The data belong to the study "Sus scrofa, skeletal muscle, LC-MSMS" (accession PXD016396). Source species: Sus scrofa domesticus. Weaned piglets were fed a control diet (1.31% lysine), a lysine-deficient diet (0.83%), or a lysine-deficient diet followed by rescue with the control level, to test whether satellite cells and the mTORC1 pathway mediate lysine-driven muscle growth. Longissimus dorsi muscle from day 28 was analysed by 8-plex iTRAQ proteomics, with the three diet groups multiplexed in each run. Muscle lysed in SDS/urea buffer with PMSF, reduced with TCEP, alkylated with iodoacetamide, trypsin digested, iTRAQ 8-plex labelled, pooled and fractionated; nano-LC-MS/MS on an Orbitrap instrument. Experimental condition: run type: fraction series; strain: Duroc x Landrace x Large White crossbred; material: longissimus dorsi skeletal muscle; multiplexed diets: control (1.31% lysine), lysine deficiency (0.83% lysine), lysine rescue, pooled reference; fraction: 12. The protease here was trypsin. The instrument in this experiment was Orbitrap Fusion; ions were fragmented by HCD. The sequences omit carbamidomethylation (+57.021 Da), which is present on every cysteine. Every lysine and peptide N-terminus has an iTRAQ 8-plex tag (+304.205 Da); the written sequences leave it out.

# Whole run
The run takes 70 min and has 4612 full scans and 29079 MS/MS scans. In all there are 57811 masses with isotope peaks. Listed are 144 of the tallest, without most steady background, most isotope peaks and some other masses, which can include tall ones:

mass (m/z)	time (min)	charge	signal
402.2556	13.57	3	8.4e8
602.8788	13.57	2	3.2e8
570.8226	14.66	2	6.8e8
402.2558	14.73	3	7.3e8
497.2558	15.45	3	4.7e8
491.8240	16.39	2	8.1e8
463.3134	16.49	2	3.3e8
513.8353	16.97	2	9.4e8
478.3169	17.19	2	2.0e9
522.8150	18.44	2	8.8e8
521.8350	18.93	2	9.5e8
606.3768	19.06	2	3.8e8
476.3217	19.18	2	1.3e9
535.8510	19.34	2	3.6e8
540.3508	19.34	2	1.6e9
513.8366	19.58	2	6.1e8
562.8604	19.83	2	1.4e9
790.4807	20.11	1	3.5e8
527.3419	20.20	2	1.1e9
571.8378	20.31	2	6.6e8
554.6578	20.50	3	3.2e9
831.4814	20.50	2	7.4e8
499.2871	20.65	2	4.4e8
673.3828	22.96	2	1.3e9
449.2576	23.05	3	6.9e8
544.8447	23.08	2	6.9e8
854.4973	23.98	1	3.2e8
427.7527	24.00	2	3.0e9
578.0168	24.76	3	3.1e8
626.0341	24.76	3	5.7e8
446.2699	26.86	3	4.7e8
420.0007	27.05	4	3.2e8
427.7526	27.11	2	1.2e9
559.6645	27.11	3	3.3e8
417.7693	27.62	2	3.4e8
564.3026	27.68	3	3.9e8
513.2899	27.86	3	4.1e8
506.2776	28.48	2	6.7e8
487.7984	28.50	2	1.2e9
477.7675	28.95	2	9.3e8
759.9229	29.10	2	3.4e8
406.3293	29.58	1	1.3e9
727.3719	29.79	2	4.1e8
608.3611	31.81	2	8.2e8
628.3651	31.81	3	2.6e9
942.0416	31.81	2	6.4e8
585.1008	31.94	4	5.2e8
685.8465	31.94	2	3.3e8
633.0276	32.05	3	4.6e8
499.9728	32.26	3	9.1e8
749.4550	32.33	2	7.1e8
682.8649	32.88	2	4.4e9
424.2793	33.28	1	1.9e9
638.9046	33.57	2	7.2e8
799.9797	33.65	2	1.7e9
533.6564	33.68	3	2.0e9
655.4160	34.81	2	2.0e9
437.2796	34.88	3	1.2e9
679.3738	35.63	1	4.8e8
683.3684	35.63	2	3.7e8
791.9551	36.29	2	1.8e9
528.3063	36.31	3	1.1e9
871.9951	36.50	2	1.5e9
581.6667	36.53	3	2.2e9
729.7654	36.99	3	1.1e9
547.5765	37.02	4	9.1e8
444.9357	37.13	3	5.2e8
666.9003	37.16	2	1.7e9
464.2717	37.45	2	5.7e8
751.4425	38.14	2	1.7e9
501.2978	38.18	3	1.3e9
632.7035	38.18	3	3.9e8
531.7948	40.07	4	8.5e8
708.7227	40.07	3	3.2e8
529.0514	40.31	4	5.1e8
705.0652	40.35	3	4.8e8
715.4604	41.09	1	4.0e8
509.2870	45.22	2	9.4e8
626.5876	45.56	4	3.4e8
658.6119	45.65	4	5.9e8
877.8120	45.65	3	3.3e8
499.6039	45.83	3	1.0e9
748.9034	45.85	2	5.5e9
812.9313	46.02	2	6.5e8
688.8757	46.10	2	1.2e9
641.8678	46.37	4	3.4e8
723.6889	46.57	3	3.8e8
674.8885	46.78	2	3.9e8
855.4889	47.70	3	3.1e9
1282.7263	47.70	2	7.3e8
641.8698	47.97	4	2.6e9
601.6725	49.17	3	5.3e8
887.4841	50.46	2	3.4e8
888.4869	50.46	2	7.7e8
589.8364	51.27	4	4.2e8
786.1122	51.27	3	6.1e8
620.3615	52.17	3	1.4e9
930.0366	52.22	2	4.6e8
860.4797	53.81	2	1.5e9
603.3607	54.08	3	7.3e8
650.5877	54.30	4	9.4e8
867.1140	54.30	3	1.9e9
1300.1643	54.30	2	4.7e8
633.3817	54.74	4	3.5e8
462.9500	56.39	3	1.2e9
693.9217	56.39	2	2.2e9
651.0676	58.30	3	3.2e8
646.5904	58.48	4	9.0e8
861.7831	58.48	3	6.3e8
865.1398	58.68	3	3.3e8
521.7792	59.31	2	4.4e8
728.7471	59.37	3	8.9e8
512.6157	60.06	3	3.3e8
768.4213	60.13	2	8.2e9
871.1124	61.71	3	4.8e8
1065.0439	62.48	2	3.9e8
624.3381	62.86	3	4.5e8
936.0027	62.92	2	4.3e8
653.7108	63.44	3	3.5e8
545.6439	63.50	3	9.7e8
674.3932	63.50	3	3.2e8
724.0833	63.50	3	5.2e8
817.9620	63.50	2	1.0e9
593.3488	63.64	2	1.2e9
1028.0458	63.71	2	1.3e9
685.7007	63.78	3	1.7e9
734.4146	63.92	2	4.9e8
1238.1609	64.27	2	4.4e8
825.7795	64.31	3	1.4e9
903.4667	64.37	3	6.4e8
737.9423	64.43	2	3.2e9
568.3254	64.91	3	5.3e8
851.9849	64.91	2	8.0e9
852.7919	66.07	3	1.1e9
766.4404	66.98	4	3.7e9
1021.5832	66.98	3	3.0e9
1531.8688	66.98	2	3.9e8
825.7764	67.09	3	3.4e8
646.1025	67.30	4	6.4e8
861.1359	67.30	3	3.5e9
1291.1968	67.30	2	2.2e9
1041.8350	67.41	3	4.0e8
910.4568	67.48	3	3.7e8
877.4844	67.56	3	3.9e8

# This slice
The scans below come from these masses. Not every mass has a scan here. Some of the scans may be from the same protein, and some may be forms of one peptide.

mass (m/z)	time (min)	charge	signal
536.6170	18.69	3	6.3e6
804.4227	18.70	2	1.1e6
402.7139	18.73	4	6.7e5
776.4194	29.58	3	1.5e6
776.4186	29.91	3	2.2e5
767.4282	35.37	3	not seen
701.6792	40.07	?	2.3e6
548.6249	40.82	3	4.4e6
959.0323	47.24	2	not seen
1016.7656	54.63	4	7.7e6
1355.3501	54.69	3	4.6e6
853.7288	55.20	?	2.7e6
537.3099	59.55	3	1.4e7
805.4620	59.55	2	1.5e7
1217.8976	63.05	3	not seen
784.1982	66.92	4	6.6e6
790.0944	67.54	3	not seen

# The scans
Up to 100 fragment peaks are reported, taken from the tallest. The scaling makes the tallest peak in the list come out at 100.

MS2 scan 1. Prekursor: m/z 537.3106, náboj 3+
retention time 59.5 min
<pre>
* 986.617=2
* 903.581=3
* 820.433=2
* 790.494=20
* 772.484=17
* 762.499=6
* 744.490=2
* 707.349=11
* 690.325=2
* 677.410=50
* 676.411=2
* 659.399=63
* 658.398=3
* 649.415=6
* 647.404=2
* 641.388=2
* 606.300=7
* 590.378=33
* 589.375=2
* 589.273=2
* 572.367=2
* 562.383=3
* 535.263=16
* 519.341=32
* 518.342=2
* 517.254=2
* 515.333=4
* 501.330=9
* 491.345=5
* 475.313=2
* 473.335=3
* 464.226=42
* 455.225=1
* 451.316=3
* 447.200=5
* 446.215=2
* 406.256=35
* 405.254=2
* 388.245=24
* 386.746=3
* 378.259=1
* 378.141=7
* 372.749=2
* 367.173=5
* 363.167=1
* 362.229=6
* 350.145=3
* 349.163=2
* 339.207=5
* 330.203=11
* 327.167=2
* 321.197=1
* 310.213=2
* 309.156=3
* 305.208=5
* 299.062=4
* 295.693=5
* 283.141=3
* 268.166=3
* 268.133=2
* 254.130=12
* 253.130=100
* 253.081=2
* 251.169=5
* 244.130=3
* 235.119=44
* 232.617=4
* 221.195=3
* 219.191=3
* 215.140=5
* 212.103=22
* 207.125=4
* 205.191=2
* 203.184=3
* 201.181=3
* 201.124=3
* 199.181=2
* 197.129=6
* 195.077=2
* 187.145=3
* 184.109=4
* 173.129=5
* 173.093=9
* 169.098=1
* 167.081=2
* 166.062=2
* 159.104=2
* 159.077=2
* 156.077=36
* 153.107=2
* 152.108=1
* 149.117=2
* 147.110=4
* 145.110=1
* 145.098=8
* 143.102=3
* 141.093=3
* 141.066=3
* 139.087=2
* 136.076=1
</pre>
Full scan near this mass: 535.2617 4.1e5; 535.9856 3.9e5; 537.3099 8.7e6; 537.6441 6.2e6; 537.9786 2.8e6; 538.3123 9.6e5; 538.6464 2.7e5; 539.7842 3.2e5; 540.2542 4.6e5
Fragment assignments: y1 +H 156.077, y2 +P 253.130, y3 +N 367.173, y4 +P 464.226, y4(2+) 232.617, y5 +A 535.263, y5(2+) 268.133, y6 +A 606.300, y7 +T 707.349, y8 +L 820.433, b1 +T 406.256, b2 +I 519.341, b3 +A 590.378, b4 +S 677.410, b5 +L 790.494, b6 +L 903.581, y2-H2O 235.119, y3-H2O 349.163, y3-NH3 350.145, y4-H2O 446.215, y4-NH3 447.200, y6-NH3 589.273, y7-NH3 690.325, b2-H2O 501.330, b3-H2O 572.367, b4-H2O 659.399, b5-H2O 772.484, b7-H2O 986.617, a2 491.345, a3 562.383, a4 649.415, a5 762.499, AS-H2O internal 141.066, TA-CO internal 145.098, AS internal 159.077, AP internal 169.098, TA internal 173.093, SL-CO internal 173.129, PN-CO internal 184.109, LT-CO internal 187.145, LT-H2O internal 197.129, SL internal 201.124, PN internal 212.103, LT internal 215.140, TAA internal 244.130, APN internal 283.141, PNP internal 309.156
Best hit: TIASLLTAAPNPH
P(correct): 0.99
Lower-ranked matches: none found

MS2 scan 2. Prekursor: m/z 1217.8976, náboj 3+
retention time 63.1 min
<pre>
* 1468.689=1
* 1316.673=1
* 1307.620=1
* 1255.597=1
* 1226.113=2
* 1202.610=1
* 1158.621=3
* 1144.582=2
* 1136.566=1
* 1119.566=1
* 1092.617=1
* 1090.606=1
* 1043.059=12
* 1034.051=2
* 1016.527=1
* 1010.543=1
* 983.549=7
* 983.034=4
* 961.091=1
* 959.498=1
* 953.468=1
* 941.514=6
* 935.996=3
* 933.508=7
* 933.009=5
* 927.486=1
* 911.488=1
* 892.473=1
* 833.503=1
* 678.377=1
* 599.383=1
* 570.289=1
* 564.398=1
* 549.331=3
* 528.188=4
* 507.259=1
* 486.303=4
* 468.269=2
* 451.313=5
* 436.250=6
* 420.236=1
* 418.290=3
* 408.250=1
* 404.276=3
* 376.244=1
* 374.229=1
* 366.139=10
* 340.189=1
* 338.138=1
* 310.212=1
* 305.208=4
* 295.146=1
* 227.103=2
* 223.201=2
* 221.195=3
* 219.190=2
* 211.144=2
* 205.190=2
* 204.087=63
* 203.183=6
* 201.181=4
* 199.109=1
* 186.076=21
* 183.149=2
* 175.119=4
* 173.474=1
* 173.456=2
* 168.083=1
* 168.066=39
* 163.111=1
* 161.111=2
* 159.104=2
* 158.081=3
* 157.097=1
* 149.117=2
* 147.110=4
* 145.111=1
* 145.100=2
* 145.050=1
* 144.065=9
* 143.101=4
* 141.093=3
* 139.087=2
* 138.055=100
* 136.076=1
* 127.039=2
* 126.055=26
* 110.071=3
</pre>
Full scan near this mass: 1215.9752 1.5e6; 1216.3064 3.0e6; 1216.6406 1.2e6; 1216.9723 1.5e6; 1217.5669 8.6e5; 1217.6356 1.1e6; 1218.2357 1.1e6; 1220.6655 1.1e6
Fragment assignments: y1 +R 175.119, y4 +PTL 486.303, y5 +L 599.383, y7 +SF 833.503, y10 +GSL 1090.606, b1 +M 436.250, b2 +I 549.331, b3 +E 678.377, y7-H2O(2+) 408.250, y12-NH3 1316.673, b8-NH3 1119.566, HexNAc fragment 138.055, HexNAc fragment 144.065, HexNAc-2H2O 168.066, HexNAc-H2O 186.076, HexNAc 204.087, HexHexNAc 366.139, Hex2HexNAc 528.188, Y0(2+) 941.514, Y1(2+) 1043.059, Y2(2+) 1144.582, LP-CO internal 183.149, PT internal 199.109, LP internal 211.144
Best hit: MIENGSLSFLPTLR plus an N-glycan near 1769 Da; its composition is open, taking the precursor as the M+1 isotope peak
P(correct): 0.90
Lower-ranked matches: none found

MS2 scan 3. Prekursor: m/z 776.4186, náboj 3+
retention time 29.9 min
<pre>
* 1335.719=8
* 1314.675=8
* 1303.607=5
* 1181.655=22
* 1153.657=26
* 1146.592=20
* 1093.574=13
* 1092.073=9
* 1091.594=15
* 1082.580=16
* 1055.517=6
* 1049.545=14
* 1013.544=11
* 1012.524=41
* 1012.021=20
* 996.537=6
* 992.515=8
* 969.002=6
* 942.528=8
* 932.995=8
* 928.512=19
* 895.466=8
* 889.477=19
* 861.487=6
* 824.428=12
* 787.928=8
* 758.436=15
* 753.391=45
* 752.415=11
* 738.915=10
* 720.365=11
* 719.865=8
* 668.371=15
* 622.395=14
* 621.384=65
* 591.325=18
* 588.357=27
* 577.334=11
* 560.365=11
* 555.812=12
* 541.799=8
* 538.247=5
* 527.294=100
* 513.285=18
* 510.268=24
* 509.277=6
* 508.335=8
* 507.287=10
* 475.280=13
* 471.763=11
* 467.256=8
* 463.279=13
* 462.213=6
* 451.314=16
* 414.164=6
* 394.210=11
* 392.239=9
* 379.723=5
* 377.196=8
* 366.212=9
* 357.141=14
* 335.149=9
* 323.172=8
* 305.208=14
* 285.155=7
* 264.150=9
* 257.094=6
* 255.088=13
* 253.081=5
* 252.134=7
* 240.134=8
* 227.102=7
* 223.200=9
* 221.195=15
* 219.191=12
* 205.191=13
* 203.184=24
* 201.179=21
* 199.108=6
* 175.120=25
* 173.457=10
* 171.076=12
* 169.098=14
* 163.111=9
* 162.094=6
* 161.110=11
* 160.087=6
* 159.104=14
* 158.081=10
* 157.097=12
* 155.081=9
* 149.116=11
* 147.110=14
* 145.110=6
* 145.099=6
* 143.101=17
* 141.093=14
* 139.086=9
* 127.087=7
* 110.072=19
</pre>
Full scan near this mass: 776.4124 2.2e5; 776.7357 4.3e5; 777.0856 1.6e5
Fragment assignments: y1 +R 175.120, y5 527.294, y5(2+) 264.150, y7 +PE 753.391, y7(2+) 377.196, y8 +A 824.428, y9 +A 895.466, y10 +P 992.515, y11 +G 1049.545, y12 +P 1146.592, y14 +PA 1314.675, y19(2+) 932.995, b1 +S 392.239, b2 +A 463.279, b6 942.528, b6(2+) 471.763, b7(2+) +A 507.287, b8(2+) +P 555.812, b9 +A 1181.655, b9(2+) 591.325, b11 +PG 1335.719, b11(2+) 668.371, b13(2+) +PA 752.415, b14(2+) +A 787.928, y5-H2O 509.277, y5-NH3 510.268, b7-NH3 996.537, b8-NH3 1093.574, a9 1153.657, APA internal 240.134, PGP internal 252.134, PAPG internal 323.172, PGPAA internal 394.210
Best hit: SAPRPEAPAPGPAAPEPPSAR
P(correct): 0.99
Lower-ranked matches: none found

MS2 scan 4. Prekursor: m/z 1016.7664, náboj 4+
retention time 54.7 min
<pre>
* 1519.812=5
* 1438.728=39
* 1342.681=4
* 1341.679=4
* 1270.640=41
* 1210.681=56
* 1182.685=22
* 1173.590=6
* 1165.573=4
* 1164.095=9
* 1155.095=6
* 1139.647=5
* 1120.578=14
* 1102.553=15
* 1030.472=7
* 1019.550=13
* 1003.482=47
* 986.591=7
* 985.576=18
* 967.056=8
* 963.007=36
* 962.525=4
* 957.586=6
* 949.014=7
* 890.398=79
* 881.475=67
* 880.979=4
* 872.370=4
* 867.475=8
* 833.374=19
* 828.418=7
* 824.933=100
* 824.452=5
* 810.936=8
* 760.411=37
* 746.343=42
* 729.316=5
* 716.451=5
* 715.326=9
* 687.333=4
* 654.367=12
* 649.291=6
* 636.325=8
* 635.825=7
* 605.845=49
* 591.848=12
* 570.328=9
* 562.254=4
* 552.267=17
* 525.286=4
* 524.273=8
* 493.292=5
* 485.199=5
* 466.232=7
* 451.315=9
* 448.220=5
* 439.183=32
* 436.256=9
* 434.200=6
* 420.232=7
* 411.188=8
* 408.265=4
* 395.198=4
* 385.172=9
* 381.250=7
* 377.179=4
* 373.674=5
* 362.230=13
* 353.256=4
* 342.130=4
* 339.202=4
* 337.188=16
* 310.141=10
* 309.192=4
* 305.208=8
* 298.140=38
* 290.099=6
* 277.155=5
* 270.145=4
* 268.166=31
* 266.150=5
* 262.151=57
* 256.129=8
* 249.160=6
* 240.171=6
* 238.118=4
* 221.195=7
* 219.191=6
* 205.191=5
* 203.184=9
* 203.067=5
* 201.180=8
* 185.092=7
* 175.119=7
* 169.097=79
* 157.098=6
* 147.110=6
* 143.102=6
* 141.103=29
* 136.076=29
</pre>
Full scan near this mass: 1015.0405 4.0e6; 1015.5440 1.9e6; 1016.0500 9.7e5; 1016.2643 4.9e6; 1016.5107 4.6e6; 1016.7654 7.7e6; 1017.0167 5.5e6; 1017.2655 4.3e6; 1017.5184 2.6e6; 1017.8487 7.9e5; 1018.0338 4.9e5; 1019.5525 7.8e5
Fragment assignments: y1 +R 175.119, y2 +S 262.151, y3 +D 377.179, y4 +G 434.200, y5 +Q 562.254, y6 +S 649.291, y7 +P 746.343, y7(2+) 373.674, y8 +S 833.374, y9 +G 890.398, y10 +L 1003.482, y11 +V 1102.553, y12 +A 1173.590, y13 +P 1270.640, y13(2+) 635.825, y14 +A 1341.679, y15 +P 1438.728, b1 +G 362.230, b7 985.576, b7(2+) 493.292, b9 +PG 1139.647, b9(2+) 570.328, b10 +A 1210.681, b10(2+) 605.845, b11(2+) +P 654.367, b13 +PD 1519.812, b13(2+) 760.411, b14(2+) +E 824.933, b15(2+) +I 881.475, b16(2+) +Y 963.007, b17(2+) +L 1019.550, b19(2+) +SD 1120.578, b20(2+) +S 1164.095, y7-NH3 729.316, b20-H2O(2+) 1155.095, a10 1182.685, AP-CO internal 141.103, SP-CO internal 157.098, AP internal 169.097, SP internal 185.092, SD internal 203.067, SPA-H2O internal 238.118, IY-CO internal 249.160, SPA internal 256.129, APP internal 266.150, PAV internal 268.166, PTA internal 270.145, IY internal 277.155, SDS internal 290.099, PAE internal 298.140, PPD internal 310.141, PAPA internal 337.188, APAV internal 339.202, PDE internal 342.130, PAVL internal 381.250, SPAE internal 385.172, PAPAV internal 436.256, PPDE internal 439.183, PAEPA internal 466.232, PSQGD internal 485.199, PPDEI internal 552.267, PPDEIY internal 715.326, immonium Y 136.076, y13(2+) 13C 636.325, y14 13C 1342.681
Best hit: GPTRPTAPGAPPDEIYLSDSPAEPAPAVLGSPSQGDSR selected as M+2
P(correct): 0.99
Lower-ranked matches: none found

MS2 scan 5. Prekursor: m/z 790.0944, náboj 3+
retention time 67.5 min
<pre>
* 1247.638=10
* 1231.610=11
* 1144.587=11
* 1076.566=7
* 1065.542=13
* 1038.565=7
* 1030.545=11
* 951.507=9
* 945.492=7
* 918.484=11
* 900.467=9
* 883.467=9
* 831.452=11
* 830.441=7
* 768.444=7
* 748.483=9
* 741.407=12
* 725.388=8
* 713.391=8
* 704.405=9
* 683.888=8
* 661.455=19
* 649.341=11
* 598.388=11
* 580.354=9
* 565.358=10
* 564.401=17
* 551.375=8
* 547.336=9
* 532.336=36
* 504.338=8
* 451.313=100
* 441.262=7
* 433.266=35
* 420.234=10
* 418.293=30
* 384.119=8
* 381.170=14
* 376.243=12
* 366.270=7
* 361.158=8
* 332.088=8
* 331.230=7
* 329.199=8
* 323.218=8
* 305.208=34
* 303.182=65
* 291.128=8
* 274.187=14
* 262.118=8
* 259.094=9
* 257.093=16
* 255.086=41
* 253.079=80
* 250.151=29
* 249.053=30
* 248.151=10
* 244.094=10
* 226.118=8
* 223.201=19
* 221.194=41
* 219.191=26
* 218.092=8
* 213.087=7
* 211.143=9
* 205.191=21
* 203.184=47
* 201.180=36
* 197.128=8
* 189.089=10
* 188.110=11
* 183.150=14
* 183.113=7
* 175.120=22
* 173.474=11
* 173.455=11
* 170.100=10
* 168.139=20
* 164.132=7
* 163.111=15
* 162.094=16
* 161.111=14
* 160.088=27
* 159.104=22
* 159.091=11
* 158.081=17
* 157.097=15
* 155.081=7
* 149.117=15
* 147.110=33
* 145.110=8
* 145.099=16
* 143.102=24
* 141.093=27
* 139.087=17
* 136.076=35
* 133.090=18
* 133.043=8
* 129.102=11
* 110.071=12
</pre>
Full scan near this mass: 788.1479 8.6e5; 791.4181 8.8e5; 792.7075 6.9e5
Fragment assignments: y1 +K 451.313, y2 +L 564.401, y3 +P 661.455, y3(2+) 331.230, y4 +S 748.483, b1 +Q 433.266, b2 +V 532.336, b5 +PSD 831.452, b6 +S 918.484, b7 +F 1065.542, y2-NH3(2+) 274.187, b6-H2O 900.467, a2 504.338
Best hit: QVPSDSFFNFFSPLK
P(correct): 0.99
Lower-ranked matches: none found

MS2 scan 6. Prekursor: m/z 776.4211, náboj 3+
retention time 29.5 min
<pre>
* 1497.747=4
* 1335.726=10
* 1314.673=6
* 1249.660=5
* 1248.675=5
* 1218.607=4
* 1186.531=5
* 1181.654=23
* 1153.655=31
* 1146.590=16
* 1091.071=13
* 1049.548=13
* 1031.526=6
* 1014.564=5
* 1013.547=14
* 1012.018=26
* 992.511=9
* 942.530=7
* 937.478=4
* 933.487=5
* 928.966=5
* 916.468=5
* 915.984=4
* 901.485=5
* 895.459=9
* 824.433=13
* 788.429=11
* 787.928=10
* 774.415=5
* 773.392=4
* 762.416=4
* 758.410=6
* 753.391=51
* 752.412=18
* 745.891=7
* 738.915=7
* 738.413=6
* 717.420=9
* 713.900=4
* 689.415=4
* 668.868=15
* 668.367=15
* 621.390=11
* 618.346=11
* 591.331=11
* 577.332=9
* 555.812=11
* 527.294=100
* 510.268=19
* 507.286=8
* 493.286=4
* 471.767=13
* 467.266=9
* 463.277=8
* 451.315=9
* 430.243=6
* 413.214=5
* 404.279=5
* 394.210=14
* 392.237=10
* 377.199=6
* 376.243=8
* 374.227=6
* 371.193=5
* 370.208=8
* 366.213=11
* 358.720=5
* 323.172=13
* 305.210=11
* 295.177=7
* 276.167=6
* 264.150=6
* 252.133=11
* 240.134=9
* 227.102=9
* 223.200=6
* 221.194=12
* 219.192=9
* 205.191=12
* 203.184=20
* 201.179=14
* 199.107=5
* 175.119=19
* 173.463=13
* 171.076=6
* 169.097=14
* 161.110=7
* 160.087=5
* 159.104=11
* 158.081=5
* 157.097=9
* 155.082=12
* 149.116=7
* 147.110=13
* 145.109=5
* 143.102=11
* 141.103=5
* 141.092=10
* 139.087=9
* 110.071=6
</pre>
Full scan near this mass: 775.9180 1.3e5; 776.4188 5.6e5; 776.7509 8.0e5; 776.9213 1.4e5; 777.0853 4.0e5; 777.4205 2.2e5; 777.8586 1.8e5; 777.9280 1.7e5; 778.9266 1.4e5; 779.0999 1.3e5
Same precursor as scan 3 and at about the same time. Shared peaks include scan 3's y5(2+), y7, y7(2+), y8, y9, y10, y12 and y14.
Fragment assignments: y1 +R 175.119, y4 +PSA 430.243, y5 +P 527.294, y5(2+) 264.150, y7 +PE 753.391, y7(2+) 377.199, y8 +A 824.433, y9 +A 895.459, y10 +P 992.511, y12 +PG 1146.590, y14 +PA 1314.673, b1 +S 392.237, b2 +A 463.277, b4(2+) +PR 358.720, b6 +PE 942.530, b6(2+) 471.767, b7(2+) +A 507.286, b8(2+) +P 555.812, b9 +A 1181.654, b9(2+) 591.331, b11 +PG 1335.726, b11(2+) 668.367, b13(2+) +PA 752.412, b14(2+) +A 787.928, y4-NH3 413.214, y5-NH3 510.268, y11-H2O 1031.526, y16-NH3 1497.747, a9 1153.655, AP-CO internal 141.103, PG internal 155.082, AP internal 169.097, PE-CO internal 199.107, PE internal 227.102, APA internal 240.134, PGP internal 252.133, PAPG internal 323.172, PGPAA internal 394.210, whole tag 305.210, b11(2+) 13C 668.868, b14(2+) 13C 788.429
Best hit: SAPRPEAPAPGPAAPEPPSAR
P(correct): 0.99
Lower-ranked matches: none found

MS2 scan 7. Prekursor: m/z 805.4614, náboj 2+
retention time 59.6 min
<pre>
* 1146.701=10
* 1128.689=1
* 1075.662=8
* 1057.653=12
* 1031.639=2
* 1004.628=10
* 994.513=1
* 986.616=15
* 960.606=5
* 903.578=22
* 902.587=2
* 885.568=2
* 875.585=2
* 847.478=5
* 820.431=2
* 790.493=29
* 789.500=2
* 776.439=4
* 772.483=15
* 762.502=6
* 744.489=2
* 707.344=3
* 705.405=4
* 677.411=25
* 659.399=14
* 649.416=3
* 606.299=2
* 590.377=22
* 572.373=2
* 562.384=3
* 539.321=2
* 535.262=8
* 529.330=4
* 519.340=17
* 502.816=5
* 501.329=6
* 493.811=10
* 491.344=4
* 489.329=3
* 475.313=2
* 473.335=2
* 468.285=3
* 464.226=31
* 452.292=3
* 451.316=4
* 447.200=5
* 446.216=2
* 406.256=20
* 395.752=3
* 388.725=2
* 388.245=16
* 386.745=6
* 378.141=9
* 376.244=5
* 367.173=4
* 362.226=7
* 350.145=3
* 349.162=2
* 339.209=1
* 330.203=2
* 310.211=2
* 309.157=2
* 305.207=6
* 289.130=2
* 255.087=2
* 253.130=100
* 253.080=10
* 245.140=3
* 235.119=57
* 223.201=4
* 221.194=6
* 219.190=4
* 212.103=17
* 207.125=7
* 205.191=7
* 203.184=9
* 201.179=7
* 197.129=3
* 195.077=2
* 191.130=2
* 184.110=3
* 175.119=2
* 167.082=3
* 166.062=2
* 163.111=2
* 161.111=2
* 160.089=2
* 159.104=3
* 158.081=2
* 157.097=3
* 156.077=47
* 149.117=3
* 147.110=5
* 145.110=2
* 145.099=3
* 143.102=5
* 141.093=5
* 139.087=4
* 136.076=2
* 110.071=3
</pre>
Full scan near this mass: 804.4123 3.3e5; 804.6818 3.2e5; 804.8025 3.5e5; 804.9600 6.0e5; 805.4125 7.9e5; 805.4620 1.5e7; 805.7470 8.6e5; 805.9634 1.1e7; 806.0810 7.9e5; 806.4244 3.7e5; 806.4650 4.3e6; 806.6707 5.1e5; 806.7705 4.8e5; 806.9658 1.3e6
Same neutral mass as scan 1, in a different charge state and at about the same time. The peaks in common include scan 1's y1, y2, y3, y4, y5, y6, y7 and y8.
Fragment assignments: y1 +H 156.077, y2 +P 253.130, y3 +N 367.173, y4 +P 464.226, y5 +A 535.262, y6 +A 606.299, y7 +T 707.344, y8 +L 820.431, b1 +T 406.256, b2 +I 519.340, b3 +A 590.377, b4 +S 677.411, b5 +L 790.493, b6 +L 903.578, b7 +T 1004.628, b8 +A 1075.662, b9 +A 1146.701, y2-H2O 235.119, y3-H2O 349.162, y3-NH3 350.145, y4-H2O 446.216, y4-NH3 447.200, b2-H2O 501.329, b3-H2O 572.373, b4-H2O 659.399, b5-H2O 772.483, b6-H2O 885.568, b7-H2O 986.616, b8-H2O 1057.653, b9-H2O 1128.689, a2 491.344, a3 562.384, a4 649.416, a5 762.502, a6 875.585, PN-CO internal 184.110, PN internal 212.103, PNP internal 309.157, immonium H 110.071
Best hit: TIASLLTAAPNPH
P(correct): 0.99
Lower-ranked matches: none found

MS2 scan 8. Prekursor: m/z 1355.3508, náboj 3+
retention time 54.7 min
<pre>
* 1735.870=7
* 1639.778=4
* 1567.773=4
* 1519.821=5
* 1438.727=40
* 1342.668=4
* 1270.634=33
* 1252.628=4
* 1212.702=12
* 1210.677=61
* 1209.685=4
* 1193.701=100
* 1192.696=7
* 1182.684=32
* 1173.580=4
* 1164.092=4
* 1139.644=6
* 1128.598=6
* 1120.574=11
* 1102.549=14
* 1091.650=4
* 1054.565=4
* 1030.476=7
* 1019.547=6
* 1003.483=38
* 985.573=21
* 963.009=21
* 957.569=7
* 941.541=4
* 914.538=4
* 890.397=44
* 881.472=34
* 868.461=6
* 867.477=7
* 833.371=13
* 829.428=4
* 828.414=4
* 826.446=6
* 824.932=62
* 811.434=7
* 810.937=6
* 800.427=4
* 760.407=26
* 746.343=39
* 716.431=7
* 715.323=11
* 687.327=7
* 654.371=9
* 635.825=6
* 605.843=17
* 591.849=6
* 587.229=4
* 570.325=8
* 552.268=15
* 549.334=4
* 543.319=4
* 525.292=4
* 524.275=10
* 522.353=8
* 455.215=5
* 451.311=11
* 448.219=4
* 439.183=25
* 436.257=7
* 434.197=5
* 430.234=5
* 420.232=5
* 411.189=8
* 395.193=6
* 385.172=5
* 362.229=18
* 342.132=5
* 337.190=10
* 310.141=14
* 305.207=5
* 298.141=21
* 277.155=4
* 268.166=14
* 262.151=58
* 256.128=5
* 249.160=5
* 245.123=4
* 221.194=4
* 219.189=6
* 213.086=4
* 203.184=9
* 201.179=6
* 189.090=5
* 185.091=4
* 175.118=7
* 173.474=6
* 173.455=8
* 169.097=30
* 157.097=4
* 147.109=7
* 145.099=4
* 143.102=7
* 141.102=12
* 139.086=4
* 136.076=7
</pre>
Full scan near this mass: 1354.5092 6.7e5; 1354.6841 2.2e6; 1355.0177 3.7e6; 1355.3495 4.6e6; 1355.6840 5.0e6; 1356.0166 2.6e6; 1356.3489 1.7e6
Fragment assignments: y1 +R 175.118, y2 +S 262.151, y3(2+) +D 189.090, y4 +G 434.197, y7 +PSQ 746.343, y8 +S 833.371, y9 +G 890.397, y10 +L 1003.483, y11 +V 1102.549, y12 +A 1173.580, y13 +P 1270.634, y13(2+) 635.825, y15 +PA 1438.727, y16 +E 1567.773, y18 +PA 1735.870, b1 +G 362.229, b4 +PTR 716.431, b6 +PT 914.538, b7 +A 985.573, b9 +PG 1139.644, b9(2+) 570.325, b10 +A 1210.677, b10(2+) 605.843, b11(2+) +P 654.371, b13 +PD 1519.821, b13(2+) 760.407, b14(2+) +E 824.932, b15(2+) +I 881.472, b16(2+) +Y 963.009, b17(2+) +L 1019.547, b19(2+) +SD 1120.574, b20(2+) +S 1164.092, y2-NH3 245.123, y13-H2O 1252.628, b18-NH3(2+) 1054.565, a7 957.569, a10 1182.684, AP-CO internal 141.102, SP-CO internal 157.097, AP internal 169.097, SP internal 185.091, PD internal 213.086, IY-CO internal 249.160, SPA internal 256.128, PAV internal 268.166, IY internal 277.155, PAE internal 298.141, PPD internal 310.141, PDE internal 342.132, SPAE internal 385.172, PAEP internal 395.193, PAPAV internal 436.257, PPDE internal 439.183, PDEI internal 455.215, PAPAVL internal 549.334, PPDEI internal 552.268, PPDEIY internal 715.323, immonium Y 136.076
Best hit: GPTRPTAPGAPPDEIYLSDSPAEPAPAVLGSPSQGDSR selected as M+2
P(correct): 0.99
Lower-ranked matches: none found

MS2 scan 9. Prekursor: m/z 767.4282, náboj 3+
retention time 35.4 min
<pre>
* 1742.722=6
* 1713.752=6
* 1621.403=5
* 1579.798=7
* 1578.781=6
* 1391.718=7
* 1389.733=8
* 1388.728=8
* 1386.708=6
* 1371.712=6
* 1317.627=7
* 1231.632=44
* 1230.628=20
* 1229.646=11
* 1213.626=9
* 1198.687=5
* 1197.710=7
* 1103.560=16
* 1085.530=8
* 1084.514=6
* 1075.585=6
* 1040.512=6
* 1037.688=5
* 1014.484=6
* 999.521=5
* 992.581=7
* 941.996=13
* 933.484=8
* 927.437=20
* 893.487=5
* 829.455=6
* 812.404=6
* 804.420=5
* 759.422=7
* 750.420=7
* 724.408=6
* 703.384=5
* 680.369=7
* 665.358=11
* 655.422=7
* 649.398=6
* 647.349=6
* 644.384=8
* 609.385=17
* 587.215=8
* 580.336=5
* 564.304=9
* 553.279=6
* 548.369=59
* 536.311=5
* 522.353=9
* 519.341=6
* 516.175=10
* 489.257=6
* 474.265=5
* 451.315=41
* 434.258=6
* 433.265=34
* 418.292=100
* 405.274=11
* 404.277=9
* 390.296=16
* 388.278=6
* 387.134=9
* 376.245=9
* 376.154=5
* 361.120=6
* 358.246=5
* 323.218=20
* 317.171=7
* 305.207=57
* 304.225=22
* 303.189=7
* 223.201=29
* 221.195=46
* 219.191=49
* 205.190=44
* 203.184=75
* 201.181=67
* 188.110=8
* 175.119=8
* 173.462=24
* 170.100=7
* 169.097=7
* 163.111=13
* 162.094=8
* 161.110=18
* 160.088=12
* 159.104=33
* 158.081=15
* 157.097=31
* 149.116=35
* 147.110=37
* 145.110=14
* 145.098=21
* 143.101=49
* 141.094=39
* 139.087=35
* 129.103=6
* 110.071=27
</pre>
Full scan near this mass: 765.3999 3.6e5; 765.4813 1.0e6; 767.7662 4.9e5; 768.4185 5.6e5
Fragment assignments: y1 +K 451.315, y2 +P 548.369, y4 +GK 1037.688, y4(2+) 519.341, y5 +C 1197.710, y10(2+) 893.487, y11(2+) +P 941.996, b1 +L 418.292, b3 +PE 644.384, b4 +C 804.420, b7 +EAV 1103.560, y11-NH3(2+) 933.484, a1 390.296
Best hit: LPECEAVCGKPK
P(correct): 0.99
Lower-ranked matches: none found

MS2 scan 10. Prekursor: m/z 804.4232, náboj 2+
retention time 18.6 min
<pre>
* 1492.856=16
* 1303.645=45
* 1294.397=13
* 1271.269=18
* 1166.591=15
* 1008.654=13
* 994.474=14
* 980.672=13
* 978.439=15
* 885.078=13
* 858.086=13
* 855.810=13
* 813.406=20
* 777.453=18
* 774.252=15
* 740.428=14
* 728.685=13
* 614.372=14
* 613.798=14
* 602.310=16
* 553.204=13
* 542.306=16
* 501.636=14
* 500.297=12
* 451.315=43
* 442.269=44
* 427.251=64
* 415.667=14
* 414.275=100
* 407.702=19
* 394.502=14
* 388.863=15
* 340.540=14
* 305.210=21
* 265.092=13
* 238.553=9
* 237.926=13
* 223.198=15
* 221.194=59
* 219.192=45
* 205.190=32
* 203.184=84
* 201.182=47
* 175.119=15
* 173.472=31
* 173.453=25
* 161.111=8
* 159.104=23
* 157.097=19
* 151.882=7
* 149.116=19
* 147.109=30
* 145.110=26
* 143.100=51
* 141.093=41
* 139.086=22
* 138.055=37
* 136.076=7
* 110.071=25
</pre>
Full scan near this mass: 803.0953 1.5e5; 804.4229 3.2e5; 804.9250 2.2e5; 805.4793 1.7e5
Fragment assignments: y1 +K 451.315, y2 +Y 614.372, y3 +Y 777.453, y6 +CQT 1166.591, b1 +H 442.269, b2 +C 602.310, b5 +QTY 994.474, b4-H2O 813.406, b4-NH3(2+) 407.702, a1 414.275, immonium H 110.071, immonium Y 136.076
Best hit: HCQTYYK
P(correct): 0.95
Lower-ranked matches: none found

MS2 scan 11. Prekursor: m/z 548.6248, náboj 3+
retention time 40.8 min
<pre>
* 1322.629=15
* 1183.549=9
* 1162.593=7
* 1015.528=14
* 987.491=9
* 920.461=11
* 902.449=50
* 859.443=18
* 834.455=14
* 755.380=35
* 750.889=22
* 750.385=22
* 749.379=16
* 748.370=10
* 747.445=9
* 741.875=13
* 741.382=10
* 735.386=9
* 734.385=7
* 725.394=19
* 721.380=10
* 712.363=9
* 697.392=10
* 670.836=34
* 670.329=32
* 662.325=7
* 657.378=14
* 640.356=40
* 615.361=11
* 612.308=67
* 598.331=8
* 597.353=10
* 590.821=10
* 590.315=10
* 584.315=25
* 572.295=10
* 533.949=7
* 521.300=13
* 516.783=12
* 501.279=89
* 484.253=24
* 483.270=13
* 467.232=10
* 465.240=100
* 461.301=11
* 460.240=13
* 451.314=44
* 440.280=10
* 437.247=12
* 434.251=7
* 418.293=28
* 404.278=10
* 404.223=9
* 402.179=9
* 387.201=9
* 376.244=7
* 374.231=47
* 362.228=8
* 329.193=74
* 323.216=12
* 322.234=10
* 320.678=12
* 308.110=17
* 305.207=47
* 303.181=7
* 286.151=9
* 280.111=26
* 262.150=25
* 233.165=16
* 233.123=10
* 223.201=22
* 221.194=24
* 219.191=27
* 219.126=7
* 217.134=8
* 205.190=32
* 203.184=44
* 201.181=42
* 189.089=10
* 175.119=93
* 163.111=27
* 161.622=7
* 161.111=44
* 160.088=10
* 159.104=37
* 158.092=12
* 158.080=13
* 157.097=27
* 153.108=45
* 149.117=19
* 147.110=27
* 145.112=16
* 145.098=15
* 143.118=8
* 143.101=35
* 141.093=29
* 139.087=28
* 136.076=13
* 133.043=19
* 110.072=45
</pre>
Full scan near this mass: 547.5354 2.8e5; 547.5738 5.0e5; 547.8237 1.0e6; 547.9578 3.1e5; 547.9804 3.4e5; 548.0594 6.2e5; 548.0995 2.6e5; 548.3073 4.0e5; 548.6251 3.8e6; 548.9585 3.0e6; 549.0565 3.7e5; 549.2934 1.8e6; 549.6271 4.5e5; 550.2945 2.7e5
Fragment assignments: y1 +R 175.119, y2 +Q 303.181, y3 +T 404.223, y4 +P 501.279, y5 +R 657.378, y5(2+) 329.193, y7(2+) +FD 460.240, y8(2+) +I 516.783, y9(2+) +F 590.315, b1 +C 465.240, b2 +F 612.308, b3 +I 725.394, b5 +FD 987.491, b6(2+) +R 572.295, b9(2+) +PTQ 735.386, y1-NH3 158.092, y2-NH3 286.151, y3-NH3 387.201, y4-H2O 483.270, y4-NH3 484.253, y5-NH3 640.356, y5-NH3(2+) 320.678, y6-NH3 755.380, y7-NH3 902.449, y8-NH3 1015.528, y9-NH3 1162.593, a1 437.247, a2 584.315, a3 697.392, immonium C(cam) 133.043, y9(2+) 13C 590.821
Best hit: CFIFDRPTQR
P(correct): 0.99
Lower-ranked matches: none found

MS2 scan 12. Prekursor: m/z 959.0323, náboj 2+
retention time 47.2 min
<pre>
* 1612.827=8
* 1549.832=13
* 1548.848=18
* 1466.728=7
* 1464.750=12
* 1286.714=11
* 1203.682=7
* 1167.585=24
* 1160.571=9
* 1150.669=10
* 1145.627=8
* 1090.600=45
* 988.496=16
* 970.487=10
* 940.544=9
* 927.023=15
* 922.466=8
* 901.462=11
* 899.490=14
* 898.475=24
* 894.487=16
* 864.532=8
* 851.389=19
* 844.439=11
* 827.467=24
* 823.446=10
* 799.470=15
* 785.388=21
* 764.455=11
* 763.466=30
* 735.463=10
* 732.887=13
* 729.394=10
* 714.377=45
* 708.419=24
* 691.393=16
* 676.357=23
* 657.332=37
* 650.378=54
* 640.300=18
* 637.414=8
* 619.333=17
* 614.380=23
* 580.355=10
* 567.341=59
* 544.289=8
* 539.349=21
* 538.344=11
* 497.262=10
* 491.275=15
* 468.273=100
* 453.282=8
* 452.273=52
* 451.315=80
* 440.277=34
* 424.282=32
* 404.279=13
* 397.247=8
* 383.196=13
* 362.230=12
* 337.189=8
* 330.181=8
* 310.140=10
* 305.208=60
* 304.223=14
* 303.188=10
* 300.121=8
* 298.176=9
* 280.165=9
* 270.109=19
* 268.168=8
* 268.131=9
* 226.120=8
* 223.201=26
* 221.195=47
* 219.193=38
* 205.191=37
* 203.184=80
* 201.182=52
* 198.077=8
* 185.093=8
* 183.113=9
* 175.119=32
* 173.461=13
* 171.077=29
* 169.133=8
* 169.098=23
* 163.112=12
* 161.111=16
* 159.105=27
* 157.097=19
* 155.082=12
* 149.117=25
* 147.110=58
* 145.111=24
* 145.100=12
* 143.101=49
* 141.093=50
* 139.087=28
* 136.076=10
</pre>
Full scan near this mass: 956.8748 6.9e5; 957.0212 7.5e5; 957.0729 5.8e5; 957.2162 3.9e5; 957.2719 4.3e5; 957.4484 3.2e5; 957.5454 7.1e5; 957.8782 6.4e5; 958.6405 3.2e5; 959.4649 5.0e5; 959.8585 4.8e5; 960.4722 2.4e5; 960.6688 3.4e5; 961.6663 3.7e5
Fragment assignments: y1 +K 451.315, y2 +E 580.355, y3 +Q 708.419, y4 +D 823.446, y5 +A 894.487, y7 +PV 1090.600, y8 +L 1203.682, b1 +Y 468.273, b2 +V 567.341, b3 +M[Oxidation] 714.377, b4 +L 827.467, b10 1466.728, y3-NH3 691.393, y9-CH4SO 1286.714, b3-CH4SO 650.378, b4-CH4SO 763.466, a1 440.277, a2 539.349, a4 799.470, immonium Y 136.076
Best hit: YVM[Oxidation]LPVADQEK
P(correct): 0.99
Lower-ranked matches: none found

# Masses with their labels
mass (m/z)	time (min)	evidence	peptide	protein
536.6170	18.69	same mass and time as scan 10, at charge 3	HCQTYYK	HP
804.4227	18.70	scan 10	HCQTYYK	HP
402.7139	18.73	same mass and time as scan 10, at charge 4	HCQTYYK	HP
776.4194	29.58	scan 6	SAPRPEAPAPGPAAPEPPSAR	Synaptopodin 2-like protein (A0A480SCG7)
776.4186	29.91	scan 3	SAPRPEAPAPGPAAPEPPSAR	Synaptopodin 2-like protein (A0A480SCG7)
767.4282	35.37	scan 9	LPECEAVCGKPK	HP
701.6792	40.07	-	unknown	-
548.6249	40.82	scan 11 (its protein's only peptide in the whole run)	CFIFDRPTQR	GBP1 (rests on one peptide)
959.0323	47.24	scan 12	YVM[Oxidation]LPVADQEK	HP
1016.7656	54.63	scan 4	GPTRPTAPGAPPDEIYLSDSPAEPAPAVLGSPSQGDSR selected as M+2	Synaptopodin 2-like protein (A0A480SCG7)
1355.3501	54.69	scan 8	GPTRPTAPGAPPDEIYLSDSPAEPAPAVLGSPSQGDSR selected as M+2	Synaptopodin 2-like protein (A0A480SCG7)
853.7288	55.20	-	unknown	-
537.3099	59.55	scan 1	TIASLLTAAPNPH	Synaptopodin 2-like protein (A0A480SCG7)
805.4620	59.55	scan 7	TIASLLTAAPNPH	Synaptopodin 2-like protein (A0A480SCG7)
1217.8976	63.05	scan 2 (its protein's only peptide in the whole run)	MIENGSLSFLPTLR carrying about 1769 Da of N-glycan of unsettled composition, taking the precursor as the M+1 isotope peak	BGN (rests on one peptide)
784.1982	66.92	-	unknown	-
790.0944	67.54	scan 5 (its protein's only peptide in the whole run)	QVPSDSFFNFFSPLK	NAP1L4 (rests on one peptide)

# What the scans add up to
- Scans 1, 3, 4, 6, 7 and 8: 3 peptides of Synaptopodin 2-like protein (A0A480SCG7). These scans cover residues 161-198, 279-291 and 591-611 of its 978 residues.
- Scans 9, 10 and 12: 3 peptides of Haptoglobin (HP, Q8SPS7). These scans cover residues 51-57, 83-94 and 239-249 of its 347 residues.